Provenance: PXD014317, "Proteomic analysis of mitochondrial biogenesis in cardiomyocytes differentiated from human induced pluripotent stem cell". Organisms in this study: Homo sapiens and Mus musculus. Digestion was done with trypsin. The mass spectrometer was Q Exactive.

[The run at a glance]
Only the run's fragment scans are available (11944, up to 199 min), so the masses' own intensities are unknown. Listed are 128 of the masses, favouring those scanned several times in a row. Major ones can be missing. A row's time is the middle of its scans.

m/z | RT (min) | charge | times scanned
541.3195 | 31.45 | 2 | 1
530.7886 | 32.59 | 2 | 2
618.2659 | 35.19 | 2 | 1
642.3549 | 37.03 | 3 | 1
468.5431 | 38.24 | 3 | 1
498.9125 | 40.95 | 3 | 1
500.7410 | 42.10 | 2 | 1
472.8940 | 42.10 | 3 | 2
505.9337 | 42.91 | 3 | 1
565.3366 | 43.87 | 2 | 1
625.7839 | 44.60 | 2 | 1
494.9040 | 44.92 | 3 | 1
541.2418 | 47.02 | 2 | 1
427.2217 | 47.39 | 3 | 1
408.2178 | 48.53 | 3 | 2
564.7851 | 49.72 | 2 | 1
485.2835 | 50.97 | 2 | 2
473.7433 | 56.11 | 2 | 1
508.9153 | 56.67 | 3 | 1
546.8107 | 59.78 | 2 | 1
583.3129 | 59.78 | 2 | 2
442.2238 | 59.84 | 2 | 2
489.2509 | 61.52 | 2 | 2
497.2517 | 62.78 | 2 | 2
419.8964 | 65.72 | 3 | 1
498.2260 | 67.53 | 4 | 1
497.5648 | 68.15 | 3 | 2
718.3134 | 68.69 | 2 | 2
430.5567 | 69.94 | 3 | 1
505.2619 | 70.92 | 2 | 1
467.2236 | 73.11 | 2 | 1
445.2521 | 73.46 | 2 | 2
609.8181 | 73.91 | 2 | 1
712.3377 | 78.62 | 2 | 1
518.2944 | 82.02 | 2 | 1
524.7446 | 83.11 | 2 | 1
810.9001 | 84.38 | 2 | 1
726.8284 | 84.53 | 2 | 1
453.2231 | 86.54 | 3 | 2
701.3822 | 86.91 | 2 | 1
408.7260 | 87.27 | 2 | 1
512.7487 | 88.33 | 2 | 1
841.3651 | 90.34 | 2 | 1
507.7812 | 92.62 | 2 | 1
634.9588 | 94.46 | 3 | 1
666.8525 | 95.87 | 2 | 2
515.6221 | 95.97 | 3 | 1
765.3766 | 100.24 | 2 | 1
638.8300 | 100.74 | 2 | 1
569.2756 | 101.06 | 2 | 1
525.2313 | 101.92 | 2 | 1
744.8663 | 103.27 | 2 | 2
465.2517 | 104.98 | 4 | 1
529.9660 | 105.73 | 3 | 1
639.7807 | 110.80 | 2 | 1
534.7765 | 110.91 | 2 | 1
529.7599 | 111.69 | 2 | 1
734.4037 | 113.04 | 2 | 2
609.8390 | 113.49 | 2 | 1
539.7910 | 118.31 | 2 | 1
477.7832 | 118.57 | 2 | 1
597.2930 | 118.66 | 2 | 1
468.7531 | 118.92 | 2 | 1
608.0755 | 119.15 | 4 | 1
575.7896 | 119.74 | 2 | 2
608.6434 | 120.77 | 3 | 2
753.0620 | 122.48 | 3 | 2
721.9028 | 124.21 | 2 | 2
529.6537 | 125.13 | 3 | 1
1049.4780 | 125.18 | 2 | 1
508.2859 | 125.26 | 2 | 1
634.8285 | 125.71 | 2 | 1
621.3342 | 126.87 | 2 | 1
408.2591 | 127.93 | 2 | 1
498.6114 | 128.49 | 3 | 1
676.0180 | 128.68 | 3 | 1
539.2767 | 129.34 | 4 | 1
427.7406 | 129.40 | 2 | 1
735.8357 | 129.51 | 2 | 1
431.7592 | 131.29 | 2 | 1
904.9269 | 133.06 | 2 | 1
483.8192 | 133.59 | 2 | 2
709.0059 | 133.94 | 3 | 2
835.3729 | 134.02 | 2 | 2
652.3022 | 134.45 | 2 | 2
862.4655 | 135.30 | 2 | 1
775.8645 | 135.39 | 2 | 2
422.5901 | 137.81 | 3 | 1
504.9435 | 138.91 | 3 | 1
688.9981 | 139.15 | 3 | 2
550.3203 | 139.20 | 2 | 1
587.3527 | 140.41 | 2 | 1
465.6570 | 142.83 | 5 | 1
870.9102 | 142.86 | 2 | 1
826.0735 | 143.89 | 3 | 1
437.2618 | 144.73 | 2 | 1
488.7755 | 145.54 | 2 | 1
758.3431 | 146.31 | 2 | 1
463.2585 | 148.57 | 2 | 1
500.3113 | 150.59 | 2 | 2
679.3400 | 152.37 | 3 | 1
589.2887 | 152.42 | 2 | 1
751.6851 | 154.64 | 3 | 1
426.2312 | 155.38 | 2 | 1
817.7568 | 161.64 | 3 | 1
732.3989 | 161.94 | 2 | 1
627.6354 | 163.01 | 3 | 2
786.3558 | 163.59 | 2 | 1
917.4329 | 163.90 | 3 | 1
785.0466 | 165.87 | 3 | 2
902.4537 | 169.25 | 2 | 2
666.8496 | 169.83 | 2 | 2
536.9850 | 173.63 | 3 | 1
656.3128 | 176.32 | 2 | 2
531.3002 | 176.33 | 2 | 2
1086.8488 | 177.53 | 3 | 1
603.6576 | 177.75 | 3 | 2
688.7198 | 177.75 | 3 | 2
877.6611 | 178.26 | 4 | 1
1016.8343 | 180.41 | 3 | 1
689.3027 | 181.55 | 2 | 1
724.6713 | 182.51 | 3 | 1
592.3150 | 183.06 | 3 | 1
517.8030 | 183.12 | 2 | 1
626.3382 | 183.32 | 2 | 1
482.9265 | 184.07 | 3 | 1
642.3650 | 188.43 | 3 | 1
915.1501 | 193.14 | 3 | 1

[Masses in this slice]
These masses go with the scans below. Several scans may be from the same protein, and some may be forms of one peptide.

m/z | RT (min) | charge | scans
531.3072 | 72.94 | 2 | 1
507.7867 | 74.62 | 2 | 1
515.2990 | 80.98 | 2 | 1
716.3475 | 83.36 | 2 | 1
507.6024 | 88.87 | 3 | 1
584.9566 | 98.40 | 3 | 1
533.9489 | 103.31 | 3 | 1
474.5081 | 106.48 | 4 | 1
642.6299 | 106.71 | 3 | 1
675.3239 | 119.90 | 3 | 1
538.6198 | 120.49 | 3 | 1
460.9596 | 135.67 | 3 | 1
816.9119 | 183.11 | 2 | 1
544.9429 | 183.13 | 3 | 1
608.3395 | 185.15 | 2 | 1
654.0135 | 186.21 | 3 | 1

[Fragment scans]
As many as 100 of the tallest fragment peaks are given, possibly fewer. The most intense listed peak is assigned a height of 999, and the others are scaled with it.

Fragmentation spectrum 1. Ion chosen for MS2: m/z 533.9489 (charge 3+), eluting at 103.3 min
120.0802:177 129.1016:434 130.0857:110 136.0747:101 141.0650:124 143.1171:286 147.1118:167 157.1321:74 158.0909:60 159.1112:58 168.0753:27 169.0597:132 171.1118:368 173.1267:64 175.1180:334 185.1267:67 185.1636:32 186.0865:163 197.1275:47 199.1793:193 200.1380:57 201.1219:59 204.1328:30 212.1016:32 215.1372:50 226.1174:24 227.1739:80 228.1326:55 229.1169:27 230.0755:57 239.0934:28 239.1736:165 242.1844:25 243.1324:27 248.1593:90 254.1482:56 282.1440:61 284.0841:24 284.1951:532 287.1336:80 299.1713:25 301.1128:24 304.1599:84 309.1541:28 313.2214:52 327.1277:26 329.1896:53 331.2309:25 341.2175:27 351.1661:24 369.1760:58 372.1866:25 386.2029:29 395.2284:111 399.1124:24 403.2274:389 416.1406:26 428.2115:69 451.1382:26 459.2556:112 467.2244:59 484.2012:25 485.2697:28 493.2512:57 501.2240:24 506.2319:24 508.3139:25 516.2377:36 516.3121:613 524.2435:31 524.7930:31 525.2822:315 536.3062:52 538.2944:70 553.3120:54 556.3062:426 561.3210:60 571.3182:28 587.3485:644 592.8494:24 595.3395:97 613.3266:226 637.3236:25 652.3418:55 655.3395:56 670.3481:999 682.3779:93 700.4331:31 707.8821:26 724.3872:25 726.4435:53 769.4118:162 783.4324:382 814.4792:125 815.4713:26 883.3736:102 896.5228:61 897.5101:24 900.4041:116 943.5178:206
Sequences that fit:
1. ANDDLKENIAIVER - 99%
Fragment assignments: a(2) = 158.0909; b(2)-H2O = 168.0753; b(2)-NH3 = 169.0597; y(1) = 175.1180; b(2) = 186.0865; b(3)-NH3 = 284.0841; internal AIV = 284.1951; y(2)-NH3 = 287.1336; internal NIA = 299.1713; b(3) = 301.1128; y(2) = 304.1599; internal KEN = 372.1866; y(3)-NH3 = 386.2029; b(4)-NH3 = 399.1124; y(3) = 403.2274; b(4) = 416.1406; internal ENIA = 428.2115; internal LKEN = 485.2697; y(4) = 516.3121; y(9)²⁺ = 536.3062; y(5) = 587.3485; y(10)²⁺ = 592.8494; y(6) = 700.4331; y(12)²⁺ = 707.8821; y(7) = 814.4792; b(8)-NH3 = 883.3736; b(8) = 900.4041; y(8) = 943.5178

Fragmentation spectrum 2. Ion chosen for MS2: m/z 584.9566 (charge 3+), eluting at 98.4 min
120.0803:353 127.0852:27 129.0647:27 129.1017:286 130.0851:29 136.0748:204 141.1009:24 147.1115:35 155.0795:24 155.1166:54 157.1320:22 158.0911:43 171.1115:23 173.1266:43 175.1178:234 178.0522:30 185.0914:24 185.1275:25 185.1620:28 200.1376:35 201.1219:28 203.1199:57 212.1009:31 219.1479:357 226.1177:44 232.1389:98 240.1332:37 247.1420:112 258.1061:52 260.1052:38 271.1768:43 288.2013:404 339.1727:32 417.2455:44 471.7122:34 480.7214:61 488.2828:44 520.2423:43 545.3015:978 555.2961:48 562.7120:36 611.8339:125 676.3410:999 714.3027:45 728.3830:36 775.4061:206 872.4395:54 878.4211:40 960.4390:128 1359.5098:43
Sequences that fit:
1. VFDKESNGTVMGAELR - 99%
Fragment assignments: imm. F = 120.0803; internal GA = 129.0647; y(1)-NH3 = 158.0911; internal TV-CO = 173.1266; y(1) = 175.1178; internal TV = 201.1219; a(2) = 219.1479; b(2) = 247.1420; internal GAE = 258.1061; internal MGA = 260.1052; y(2)-NH3 = 271.1768; y(2) = 288.2013; y(3) = 417.2455; b(9)-H2O²⁺ = 480.7214; y(4) = 488.2828; y(5) = 545.3015; y(6) = 676.3410; y(7) = 775.4061; b(9)-H2O = 960.4390

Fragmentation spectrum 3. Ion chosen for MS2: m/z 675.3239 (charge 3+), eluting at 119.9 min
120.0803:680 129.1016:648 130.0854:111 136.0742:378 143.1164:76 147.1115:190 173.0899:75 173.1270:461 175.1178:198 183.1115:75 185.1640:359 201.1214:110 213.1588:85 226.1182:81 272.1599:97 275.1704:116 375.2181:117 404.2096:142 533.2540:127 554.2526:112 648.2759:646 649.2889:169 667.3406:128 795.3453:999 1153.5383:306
Sequences that fit:
1. KPSQADM(+15.99)LHSKHDEEQK - 90%
Fragment assignments: y(1)-H2O = 129.1016; y(1)-NH3 = 130.0854; y(1) = 147.1115; y(2) = 275.1704; y(3) = 404.2096; y(4) = 533.2540; y(5) = 648.2759

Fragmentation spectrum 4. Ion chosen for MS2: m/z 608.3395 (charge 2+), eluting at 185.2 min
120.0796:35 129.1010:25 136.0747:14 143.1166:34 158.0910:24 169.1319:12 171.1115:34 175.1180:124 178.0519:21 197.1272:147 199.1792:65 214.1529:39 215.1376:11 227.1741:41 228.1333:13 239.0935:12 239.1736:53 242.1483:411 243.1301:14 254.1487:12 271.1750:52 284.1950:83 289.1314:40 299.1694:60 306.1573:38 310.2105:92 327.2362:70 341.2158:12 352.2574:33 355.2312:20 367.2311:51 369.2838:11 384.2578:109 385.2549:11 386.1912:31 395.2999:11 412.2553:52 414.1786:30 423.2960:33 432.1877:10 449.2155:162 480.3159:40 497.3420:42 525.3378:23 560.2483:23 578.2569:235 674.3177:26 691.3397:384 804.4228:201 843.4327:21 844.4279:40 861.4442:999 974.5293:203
Sequences that fit:
1. AGLLGLLEE(+14.02)MR - 90%
Fragment assignments: internal GL-CO = 143.1166; y(1)-NH3 = 158.0910; internal GL = 171.1115; y(1) = 175.1180; internal LL-CO = 199.1792; a(3) = 214.1529; internal LE-CO = 215.1376; internal LL = 227.1741; b(3) = 242.1483; internal LE = 243.1301; internal GLL = 284.1950; y(2)-NH3 = 289.1314; y(2) = 306.1573; a(4) = 327.2362; internal GLLG = 341.2158; b(4) = 355.2312; a(5) = 384.2578; internal LEE(+14.02) = 386.1912; b(5) = 412.2553; y(3)-NH3 = 432.1877; y(3) = 449.2155; a(6) = 497.3420; b(6) = 525.3378; y(4)-H2O = 560.2483; y(4) = 578.2569; y(5)-NH3 = 674.3177; y(5) = 691.3397; y(6) = 804.4228; y(7)-H2O = 843.4327; y(7) = 861.4442; y(8) = 974.5293

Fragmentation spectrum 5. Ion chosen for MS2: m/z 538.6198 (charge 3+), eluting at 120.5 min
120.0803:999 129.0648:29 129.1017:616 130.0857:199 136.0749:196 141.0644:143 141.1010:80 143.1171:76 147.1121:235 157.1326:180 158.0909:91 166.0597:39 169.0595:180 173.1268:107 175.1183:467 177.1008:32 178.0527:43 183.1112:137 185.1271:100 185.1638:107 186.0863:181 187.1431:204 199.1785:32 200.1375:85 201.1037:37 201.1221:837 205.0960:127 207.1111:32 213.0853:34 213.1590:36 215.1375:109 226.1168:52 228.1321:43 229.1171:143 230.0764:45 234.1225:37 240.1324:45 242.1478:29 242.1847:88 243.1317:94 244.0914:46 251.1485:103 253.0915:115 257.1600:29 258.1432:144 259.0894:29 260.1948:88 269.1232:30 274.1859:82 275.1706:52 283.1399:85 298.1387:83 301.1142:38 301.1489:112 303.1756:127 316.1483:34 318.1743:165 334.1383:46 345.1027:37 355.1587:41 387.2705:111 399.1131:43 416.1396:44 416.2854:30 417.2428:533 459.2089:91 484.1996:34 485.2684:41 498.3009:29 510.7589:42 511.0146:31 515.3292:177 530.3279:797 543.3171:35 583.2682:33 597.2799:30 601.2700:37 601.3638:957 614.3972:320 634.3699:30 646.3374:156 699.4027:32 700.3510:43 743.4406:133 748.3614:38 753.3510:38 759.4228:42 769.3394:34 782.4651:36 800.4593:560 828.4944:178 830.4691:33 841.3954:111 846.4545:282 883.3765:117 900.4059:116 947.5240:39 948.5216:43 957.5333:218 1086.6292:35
Compared with scan 1, this peptide measures about 14.01 Da heavier. The peaks in common include scan 1's b(2), b(3), b(4), b(8) and y(1). Shifted by that mass: scan 1's y(2) to 318.1743, y(3) to 417.2428, y(4) to 530.3279, y(5) to 601.3638, y(7) to 828.4944.
Sequences that fit:
1. ANDDLKENIAIVE(+14.02)R - 90%
Fragment assignments: a(2) = 158.0909; b(2)-NH3 = 169.0595; y(1) = 175.1183; b(2) = 186.0863; b(3) = 301.1142; y(2)-NH3 = 301.1489; y(2) = 318.1743; internal NDD = 345.1027; b(4)-NH3 = 399.1131; b(4) = 416.1396; y(3) = 417.2428; internal LKEN = 485.2684; y(4) = 530.3279; y(9)²⁺ = 543.3171; y(5) = 601.3638; b(7)-NH3 = 769.3394; y(7) = 828.4944; b(8)-NH3 = 883.3765; b(8) = 900.4059; y(8) = 957.5333

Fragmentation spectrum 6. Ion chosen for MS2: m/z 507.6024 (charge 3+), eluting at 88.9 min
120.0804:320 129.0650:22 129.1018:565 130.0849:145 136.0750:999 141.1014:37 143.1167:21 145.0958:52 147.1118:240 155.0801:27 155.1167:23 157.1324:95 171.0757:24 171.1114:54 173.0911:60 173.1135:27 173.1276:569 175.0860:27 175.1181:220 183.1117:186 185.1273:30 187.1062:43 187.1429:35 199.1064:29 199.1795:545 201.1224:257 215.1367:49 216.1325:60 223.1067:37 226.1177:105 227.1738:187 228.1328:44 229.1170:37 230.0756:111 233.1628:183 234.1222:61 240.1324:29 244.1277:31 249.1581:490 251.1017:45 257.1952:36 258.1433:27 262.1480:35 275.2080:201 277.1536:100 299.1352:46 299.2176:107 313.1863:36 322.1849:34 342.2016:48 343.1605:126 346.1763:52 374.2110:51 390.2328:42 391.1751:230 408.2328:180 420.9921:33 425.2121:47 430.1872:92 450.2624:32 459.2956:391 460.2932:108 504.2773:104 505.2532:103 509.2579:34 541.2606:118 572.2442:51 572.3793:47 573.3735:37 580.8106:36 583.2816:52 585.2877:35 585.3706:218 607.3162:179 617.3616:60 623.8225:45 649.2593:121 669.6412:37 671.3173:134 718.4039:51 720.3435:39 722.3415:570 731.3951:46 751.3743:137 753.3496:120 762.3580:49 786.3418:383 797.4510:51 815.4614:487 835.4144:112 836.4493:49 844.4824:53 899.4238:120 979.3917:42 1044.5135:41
Sequences that fit:
1. LYSLNDPTLNDKK - 99%
Fragment assignments: y(1)-H2O = 129.1018; y(1)-NH3 = 130.0849; imm. Y = 136.0750; y(1) = 147.1118; y(3)-NH3²⁺ = 187.1062; y(4)-NH3²⁺ = 244.1277; a(2) = 249.1581; y(2)-H2O = 257.1952; y(2) = 275.2080; b(2) = 277.1536; internal LND = 343.1605; b(3)-H2O = 346.1763; y(3) = 390.2328; y(7)²⁺ = 408.2328; y(4) = 504.2773; internal PTLND = 541.2606; y(5) = 617.3616; y(6) = 718.4039; y(7)-H2O = 797.4510; y(7) = 815.4614; y(9) = 1044.5135

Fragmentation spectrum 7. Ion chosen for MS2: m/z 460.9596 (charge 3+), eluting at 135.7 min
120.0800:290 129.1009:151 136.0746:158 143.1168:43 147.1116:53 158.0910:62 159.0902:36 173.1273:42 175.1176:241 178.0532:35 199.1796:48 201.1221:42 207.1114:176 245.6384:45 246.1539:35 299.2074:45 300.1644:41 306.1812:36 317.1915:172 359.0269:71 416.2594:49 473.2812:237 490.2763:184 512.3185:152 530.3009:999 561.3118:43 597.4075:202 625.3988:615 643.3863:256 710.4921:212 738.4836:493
Sequences that fit:
1. LRELLIIGGVAAR - 99%
Fragment assignments: y(1)-NH3 = 158.0910; y(1) = 175.1176; y(2) = 246.1539; y(3)-NH3 = 300.1644; y(3) = 317.1915; y(4) = 416.2594; y(5) = 473.2812; b(4) = 512.3185; y(6) = 530.3009; a(5) = 597.4075; b(5) = 625.3988; y(7) = 643.3863; a(6) = 710.4921; b(6) = 738.4836

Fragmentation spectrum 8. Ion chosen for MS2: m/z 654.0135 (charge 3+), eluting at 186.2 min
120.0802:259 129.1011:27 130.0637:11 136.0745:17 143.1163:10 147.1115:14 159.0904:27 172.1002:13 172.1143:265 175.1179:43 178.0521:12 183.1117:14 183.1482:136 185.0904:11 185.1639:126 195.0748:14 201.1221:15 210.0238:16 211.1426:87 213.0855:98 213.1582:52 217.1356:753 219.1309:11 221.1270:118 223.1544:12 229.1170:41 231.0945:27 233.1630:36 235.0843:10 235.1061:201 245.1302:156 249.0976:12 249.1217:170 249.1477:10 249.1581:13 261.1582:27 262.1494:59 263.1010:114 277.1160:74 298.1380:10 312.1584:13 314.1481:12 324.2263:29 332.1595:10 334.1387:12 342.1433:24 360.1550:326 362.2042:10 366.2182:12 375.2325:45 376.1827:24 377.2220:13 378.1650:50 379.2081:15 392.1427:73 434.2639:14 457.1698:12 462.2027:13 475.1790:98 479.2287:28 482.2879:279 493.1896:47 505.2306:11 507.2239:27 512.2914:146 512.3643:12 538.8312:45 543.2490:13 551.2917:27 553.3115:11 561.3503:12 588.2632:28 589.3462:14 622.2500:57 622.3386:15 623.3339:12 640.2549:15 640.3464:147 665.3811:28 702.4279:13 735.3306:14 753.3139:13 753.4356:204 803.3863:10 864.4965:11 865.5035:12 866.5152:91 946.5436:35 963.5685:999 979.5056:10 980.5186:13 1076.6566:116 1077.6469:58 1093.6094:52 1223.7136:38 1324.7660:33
Sequences that fit:
1. MLDFETFLPILQHISR - 99%
Fragment assignments: imm. F = 120.0802; y(1) = 175.1179; internal IS-H2O = 183.1117; internal LP-CO = 183.1482; internal IS = 201.1221; internal LP = 211.1426; internal ET-H2O = 213.0855; a(2) = 217.1356; internal TF-CO = 221.1270; internal LD = 229.1170; internal ET = 231.0945; internal FL-CO = 233.1630; internal DF-CO = 235.1061; b(2) = 245.1302; internal TF = 249.1217; internal FL = 261.1582; y(2) = 262.1494; internal DF = 263.1010; internal FE = 277.1160; internal LPI = 324.2263; a(3) = 332.1595; b(3)-H2O = 342.1433; b(3) = 360.1550; internal TFL = 362.2042; y(3) = 375.2325; internal LDF = 376.1827; y(6)²⁺ = 377.2220; internal FET = 378.1650; internal LQH = 379.2081; internal DFE = 392.1427; a(4) = 479.2287; y(8)²⁺ = 482.2879; internal DFET = 493.1896; b(4) = 507.2239; y(4) = 512.2914; y(9)²⁺ = 538.8312; internal PILQH = 589.3462; y(5)-H2O = 622.3386; y(5) = 640.3464; internal PILQHI = 702.4279; y(6) = 753.4356; y(7) = 866.5152; y(8)-NH3 = 946.5436; y(8) = 963.5685; precursor²⁺ = 980.5186; y(9) = 1076.6566; y(10) = 1223.7136; y(11) = 1324.7660

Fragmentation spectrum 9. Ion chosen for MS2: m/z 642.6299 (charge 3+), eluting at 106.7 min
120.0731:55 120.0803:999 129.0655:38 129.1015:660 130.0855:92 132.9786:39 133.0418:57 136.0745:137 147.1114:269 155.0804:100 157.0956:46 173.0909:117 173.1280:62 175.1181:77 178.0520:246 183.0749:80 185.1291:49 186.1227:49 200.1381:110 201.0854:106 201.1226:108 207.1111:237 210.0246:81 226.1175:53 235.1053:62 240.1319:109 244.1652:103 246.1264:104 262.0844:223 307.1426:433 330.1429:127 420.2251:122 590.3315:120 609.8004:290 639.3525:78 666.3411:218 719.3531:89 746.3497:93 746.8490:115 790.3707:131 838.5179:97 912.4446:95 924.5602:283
Sequences that fit:
1. EAFSC(+57.02)IDQNRDGIIC(+57.02)K - 99%
Fragment assignments: imm. F = 120.0803; y(1)-H2O = 129.1015; y(1)-NH3 = 130.0855; imm. C(cam) = 133.0418; y(1) = 147.1114; a(2) = 173.0909; b(2)-H2O = 183.0749; b(2) = 201.0854; internal FS-CO = 207.1111; internal FS = 235.1053; y(2) = 307.1426; b(3)-H2O = 330.1429; y(3) = 420.2251; y(5) = 590.3315; y(10)²⁺ = 609.8004; y(11)²⁺ = 666.3411; y(12)²⁺ = 746.3497; y(12)²⁺ M+1 = 746.8490

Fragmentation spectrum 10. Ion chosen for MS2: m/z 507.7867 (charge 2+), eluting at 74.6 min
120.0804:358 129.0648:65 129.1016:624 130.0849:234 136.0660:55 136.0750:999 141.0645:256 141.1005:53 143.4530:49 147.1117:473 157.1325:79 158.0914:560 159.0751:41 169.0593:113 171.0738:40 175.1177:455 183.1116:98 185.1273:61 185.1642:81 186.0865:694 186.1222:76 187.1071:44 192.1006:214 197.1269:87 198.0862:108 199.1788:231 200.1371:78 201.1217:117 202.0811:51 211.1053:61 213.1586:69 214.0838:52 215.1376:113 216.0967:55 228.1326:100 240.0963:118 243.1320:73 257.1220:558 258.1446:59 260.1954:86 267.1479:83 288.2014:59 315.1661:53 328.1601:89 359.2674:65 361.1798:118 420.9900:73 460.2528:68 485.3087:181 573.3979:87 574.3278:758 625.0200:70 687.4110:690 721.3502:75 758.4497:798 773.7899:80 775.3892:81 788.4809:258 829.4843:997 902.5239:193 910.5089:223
Sequences that fit:
1. NAAALSQALR - 99%
Fragment assignments: internal AL-CO = 157.1325; a(2) = 158.0914; b(2)-NH3 = 169.0593; y(1) = 175.1177; internal LS-H2O = 183.1116; internal AL = 185.1273; b(2) = 186.0865; internal SQ-H2O = 198.0862; internal LS = 201.1217; internal SQ = 216.0967; b(3)-NH3 = 240.0963; b(3) = 257.1220; y(2) = 288.2014; b(4) = 328.1601; y(5) = 574.3278; y(6) = 687.4110; y(7) = 758.4497; y(8) = 829.4843

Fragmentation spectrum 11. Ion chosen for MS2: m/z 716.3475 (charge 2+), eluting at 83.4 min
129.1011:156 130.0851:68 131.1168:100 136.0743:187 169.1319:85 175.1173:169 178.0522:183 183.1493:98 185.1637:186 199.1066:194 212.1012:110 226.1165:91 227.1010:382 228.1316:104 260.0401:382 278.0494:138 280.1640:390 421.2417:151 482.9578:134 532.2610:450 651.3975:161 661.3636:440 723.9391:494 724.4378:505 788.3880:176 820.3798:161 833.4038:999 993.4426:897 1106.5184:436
Sequences that fit:
1. EPVLC(+57.02)GDVQATSR - 99%
Fragment assignments: y(1) = 175.1173; a(2) = 199.1066; b(2) = 227.1010; internal VQ = 228.1316; b(4)-H2O = 421.2417; y(6) = 661.3636; y(8) = 833.4038; y(9) = 993.4426; y(10) = 1106.5184

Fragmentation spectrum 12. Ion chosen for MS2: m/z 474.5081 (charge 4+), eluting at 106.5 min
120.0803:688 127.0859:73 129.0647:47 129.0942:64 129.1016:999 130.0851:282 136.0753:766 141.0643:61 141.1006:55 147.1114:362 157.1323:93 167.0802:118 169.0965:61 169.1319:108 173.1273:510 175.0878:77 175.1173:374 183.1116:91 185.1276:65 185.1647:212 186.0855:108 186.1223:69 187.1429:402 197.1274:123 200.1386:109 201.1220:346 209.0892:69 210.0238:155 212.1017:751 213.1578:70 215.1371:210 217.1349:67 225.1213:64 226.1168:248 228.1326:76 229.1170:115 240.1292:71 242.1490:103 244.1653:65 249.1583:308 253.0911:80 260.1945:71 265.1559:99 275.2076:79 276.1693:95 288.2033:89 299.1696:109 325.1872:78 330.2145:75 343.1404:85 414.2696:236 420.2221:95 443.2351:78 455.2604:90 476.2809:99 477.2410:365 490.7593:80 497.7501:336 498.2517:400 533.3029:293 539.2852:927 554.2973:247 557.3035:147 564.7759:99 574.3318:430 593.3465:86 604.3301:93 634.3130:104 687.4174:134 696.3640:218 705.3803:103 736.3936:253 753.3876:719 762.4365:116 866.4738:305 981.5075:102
Sequences that fit:
1. FKGQILMPNIGYGSNKK - 99%
Fragment assignments: imm. F = 120.0803; y(1)-H2O = 129.1016; y(1)-NH3 = 130.0851; imm. Y = 136.0753; y(1) = 147.1114; y(2) = 275.2076; b(2) = 276.1693; internal GQI = 299.1696; internal PNI = 325.1872; internal MPN = 343.1404; b(4)-H2O = 443.2351; y(4) = 476.2809; y(9)²⁺ = 490.7593; y(5) = 533.3029; y(10)²⁺ = 539.2852; b(5)-NH3 = 557.3035; b(5) = 574.3318; b(6) = 687.4174; y(6) = 696.3640; y(7) = 753.3876; y(8) = 866.4738

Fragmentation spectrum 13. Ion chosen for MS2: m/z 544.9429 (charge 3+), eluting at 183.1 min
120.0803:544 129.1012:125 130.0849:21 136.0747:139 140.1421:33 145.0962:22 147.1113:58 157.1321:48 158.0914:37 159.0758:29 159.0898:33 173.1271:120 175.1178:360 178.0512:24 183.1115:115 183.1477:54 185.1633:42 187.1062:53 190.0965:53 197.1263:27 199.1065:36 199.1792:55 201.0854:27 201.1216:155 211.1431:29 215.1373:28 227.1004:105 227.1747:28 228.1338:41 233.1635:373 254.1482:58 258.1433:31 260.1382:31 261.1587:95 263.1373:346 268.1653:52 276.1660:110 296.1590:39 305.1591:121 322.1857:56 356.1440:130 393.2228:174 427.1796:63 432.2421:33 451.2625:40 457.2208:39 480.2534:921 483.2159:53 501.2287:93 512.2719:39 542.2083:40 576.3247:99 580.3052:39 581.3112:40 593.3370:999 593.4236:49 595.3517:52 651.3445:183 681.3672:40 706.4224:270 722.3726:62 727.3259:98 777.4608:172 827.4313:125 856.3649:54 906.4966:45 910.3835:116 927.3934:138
Sequences that fit:
1. LNGTDPEEAILSAFR - 99%
Fragment assignments: imm. F = 120.0803; y(1)-NH3 = 158.0914; internal GT = 159.0758; internal LS-CO = 173.1271; y(1) = 175.1178; internal LS-H2O = 183.1115; internal PE-CO = 199.1065; internal IL-CO = 199.1792; internal EA = 201.0854; internal LS = 201.1216; internal PE = 227.1004; internal IL = 227.1747; b(2) = 228.1338; y(2)-NH3 = 305.1591; y(2) = 322.1857; internal PEE = 356.1440; y(3) = 393.2228; internal PEEA = 427.1796; y(4) = 480.2534; b(5)-H2O = 483.2159; b(5) = 501.2287; y(5) = 593.3370; y(6) = 706.4224; b(7) = 727.3259; y(7) = 777.4608; b(8) = 856.3649; y(8) = 906.4966; b(9)-NH3 = 910.3835; b(9) = 927.3934

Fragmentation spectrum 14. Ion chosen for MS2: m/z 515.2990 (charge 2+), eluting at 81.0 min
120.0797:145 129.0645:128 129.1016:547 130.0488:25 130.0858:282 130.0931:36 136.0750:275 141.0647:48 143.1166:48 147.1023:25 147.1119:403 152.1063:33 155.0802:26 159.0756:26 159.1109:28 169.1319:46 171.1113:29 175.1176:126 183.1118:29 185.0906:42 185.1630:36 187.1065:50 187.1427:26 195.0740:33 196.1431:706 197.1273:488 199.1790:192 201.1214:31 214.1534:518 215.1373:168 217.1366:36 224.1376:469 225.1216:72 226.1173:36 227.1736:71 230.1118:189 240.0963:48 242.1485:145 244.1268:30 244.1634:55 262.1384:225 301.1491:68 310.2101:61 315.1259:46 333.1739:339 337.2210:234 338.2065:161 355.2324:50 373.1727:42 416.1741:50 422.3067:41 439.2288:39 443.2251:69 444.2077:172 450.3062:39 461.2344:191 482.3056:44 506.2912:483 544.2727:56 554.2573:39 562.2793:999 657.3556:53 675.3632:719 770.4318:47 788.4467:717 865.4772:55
Sequences that fit:
1. QLLLTQADK - 99%
Fragment assignments: y(1)-H2O = 129.1016; y(1)-NH3 = 130.0858; y(1) = 147.1119; internal LT-CO = 187.1427; internal LT-H2O = 197.1273; internal LL-CO = 199.1790; a(2) = 214.1534; internal LT = 215.1373; b(2)-H2O = 224.1376; b(2)-NH3 = 225.1216; internal LL = 227.1736; internal TQ = 230.1118; b(2) = 242.1485; y(2)-H2O = 244.1268; y(2) = 262.1384; internal TQA = 301.1491; internal QAD = 315.1259; y(3) = 333.1739; b(3)-H2O = 337.2210; b(3)-NH3 = 338.2065; b(3) = 355.2324; internal TQAD = 416.1741; y(4)-H2O = 443.2251; y(4)-NH3 = 444.2077; b(4)-H2O = 450.3062; y(4) = 461.2344; precursor-H2O²⁺ = 506.2912; y(5)-H2O = 544.2727; y(5) = 562.2793; y(6)-H2O = 657.3556; y(6) = 675.3632; y(7)-H2O = 770.4318; y(7) = 788.4467; b(8)-H2O = 865.4772

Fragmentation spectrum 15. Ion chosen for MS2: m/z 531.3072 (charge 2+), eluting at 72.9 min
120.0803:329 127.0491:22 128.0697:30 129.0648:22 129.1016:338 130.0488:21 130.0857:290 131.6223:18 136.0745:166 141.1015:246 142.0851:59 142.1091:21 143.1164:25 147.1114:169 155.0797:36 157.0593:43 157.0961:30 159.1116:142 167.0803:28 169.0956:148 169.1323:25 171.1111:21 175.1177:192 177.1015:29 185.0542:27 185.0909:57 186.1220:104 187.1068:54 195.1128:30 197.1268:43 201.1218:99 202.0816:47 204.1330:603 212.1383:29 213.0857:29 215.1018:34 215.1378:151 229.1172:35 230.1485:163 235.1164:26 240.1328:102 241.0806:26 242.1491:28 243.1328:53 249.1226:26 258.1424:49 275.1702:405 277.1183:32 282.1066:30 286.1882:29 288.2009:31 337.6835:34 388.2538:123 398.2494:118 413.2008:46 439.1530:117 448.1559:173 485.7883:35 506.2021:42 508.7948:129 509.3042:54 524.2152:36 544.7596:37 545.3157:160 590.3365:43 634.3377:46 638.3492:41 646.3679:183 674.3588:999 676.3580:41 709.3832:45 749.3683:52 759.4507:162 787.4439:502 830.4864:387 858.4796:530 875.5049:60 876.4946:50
Sequences that fit:
1. KELRM(+15.99)IAGK - 80%
2. KERLM(+15.99)IAGK - 10%
The peaks leave doubt about the order of one residue pair.
Fragment assignments (first sequence): internal AG = 129.0648; y(1)-H2O = 129.1016; y(1)-NH3 = 130.0857; y(1) = 147.1114; y(2)-H2O = 186.1220; y(2)-NH3 = 187.1068; y(2) = 204.1330; internal EL-CO = 215.1378; a(2) = 230.1485; b(2)-H2O = 240.1328; internal IAG = 242.1491; internal EL = 243.1328; b(2) = 258.1424; y(3) = 275.1702; b(5)²⁺ = 337.6835; y(4) = 388.2538; a(5) = 646.3679; b(5) = 674.3588; a(6) = 759.4507; b(6) = 787.4439; a(7) = 830.4864; b(7) = 858.4796

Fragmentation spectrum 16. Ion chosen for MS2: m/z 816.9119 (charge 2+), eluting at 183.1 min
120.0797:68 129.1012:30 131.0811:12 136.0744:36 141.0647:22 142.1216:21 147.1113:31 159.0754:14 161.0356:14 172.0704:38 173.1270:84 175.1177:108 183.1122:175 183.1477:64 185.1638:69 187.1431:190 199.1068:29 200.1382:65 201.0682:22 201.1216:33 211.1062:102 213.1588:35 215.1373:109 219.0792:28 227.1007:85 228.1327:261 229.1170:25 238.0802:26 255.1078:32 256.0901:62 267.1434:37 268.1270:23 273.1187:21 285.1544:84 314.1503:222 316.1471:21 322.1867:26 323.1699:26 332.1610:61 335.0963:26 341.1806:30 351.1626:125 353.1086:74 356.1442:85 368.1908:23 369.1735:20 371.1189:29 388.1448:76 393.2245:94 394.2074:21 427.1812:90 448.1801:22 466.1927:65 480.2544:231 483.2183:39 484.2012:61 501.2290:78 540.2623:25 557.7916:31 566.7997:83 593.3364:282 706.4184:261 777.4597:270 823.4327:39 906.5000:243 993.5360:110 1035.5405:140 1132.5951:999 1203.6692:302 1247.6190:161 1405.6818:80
Same neutral mass as scan 13, in a different charge state and at about the same time. Recurring here: that scan's y(1), y(2), y(3), y(4), y(5), y(6), y(7) and y(8).
Sequences that fit:
1. LNGTDPEEAILSAFR - 99%
Fragment assignments: imm. F = 120.0797; internal GT-CO = 131.0811; internal GT-H2O = 141.0647; internal GT = 159.0754; internal NG = 172.0704; internal LS-CO = 173.1270; y(1) = 175.1177; internal LS-H2O = 183.1122; internal PE-CO = 199.1068; a(2) = 200.1382; internal LS = 201.1216; b(2)-NH3 = 211.1062; internal PE = 227.1007; b(2) = 228.1327; internal NGT-H2O = 255.1078; b(3)-H2O = 267.1434; b(3)-NH3 = 268.1270; internal NGT = 273.1187; b(3) = 285.1544; y(2) = 322.1867; internal PEE = 356.1442; b(4)-H2O = 368.1908; b(4)-NH3 = 369.1735; internal NGTD = 388.1448; y(3) = 393.2245; internal PEEA = 427.1812; y(4) = 480.2544; b(5)-H2O = 483.2183; b(5)-NH3 = 484.2012; b(5) = 501.2290; internal PEEAI = 540.2623; y(10)-H2O²⁺ = 557.7916; y(10)²⁺ = 566.7997; y(5) = 593.3364; y(6) = 706.4184; y(7) = 777.4597; y(8) = 906.5000; y(9) = 1035.5405; y(10) = 1132.5951; y(11) = 1247.6190; y(13) = 1405.6818

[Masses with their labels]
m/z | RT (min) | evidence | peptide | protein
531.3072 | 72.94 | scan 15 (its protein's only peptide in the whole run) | KELRM(+15.99)IAGK (uncertain) | Adgrf1, if the peptide is right (rests on one peptide)
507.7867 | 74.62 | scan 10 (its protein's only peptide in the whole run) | NAAALSQALR | SELENOH (rests on one peptide)
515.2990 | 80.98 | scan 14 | QLLLTQADK | MYL7
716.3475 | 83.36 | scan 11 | EPVLC(+57.02)GDVQATSR | XIRP1
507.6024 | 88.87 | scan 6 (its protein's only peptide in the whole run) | LYSLNDPTLNDKK | POPDC1 (rests on one peptide)
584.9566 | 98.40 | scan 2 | VFDKESNGTVMGAELR | MYL4
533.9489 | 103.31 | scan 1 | ANDDLKENIAIVER | MYH7 (or a close relative)
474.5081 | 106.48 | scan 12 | FKGQILMPNIGYGSNKK | RPL32
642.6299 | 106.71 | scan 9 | EAFSC(+57.02)IDQNRDGIIC(+57.02)K | MYL7
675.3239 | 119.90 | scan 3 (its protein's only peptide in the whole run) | KPSQADM(+15.99)LHSKHDEEQK | ERMN (rests on one peptide)
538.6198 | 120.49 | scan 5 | ANDDLKENIAIVE(+14.02)R | MYH7 (or a close relative)
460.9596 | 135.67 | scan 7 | LRELLIIGGVAAR | DDX1
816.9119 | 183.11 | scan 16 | LNGTDPEEAILSAFR | MYL7
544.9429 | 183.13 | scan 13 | LNGTDPEEAILSAFR | MYL7
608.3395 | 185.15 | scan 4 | AGLLGLLEE(+14.02)MR | MYH7 (or a close relative)
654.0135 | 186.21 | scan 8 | MLDFETFLPILQHISR | MYL4

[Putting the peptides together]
- Scans 1, 4 and 5: 2 peptides of Myosin-7 (MYH7, P12883). These scans cover residues 767-777 and 1663-1676 of its 1935 residues. Each could also come from a close relative.
- Scans 2 and 8: 2 peptides of Myosin light chain 4 (MYL4, P12829). These scans cover residues 110-125 and 141-156 of its 197 residues.
- Scans 9, 13, 14 and 16: 3 peptides of Myosin regulatory light chain 2, atrial isoform (MYL7, Q01449). These scans cover residues 39-54, 98-112 and 129-137 of its 175 residues.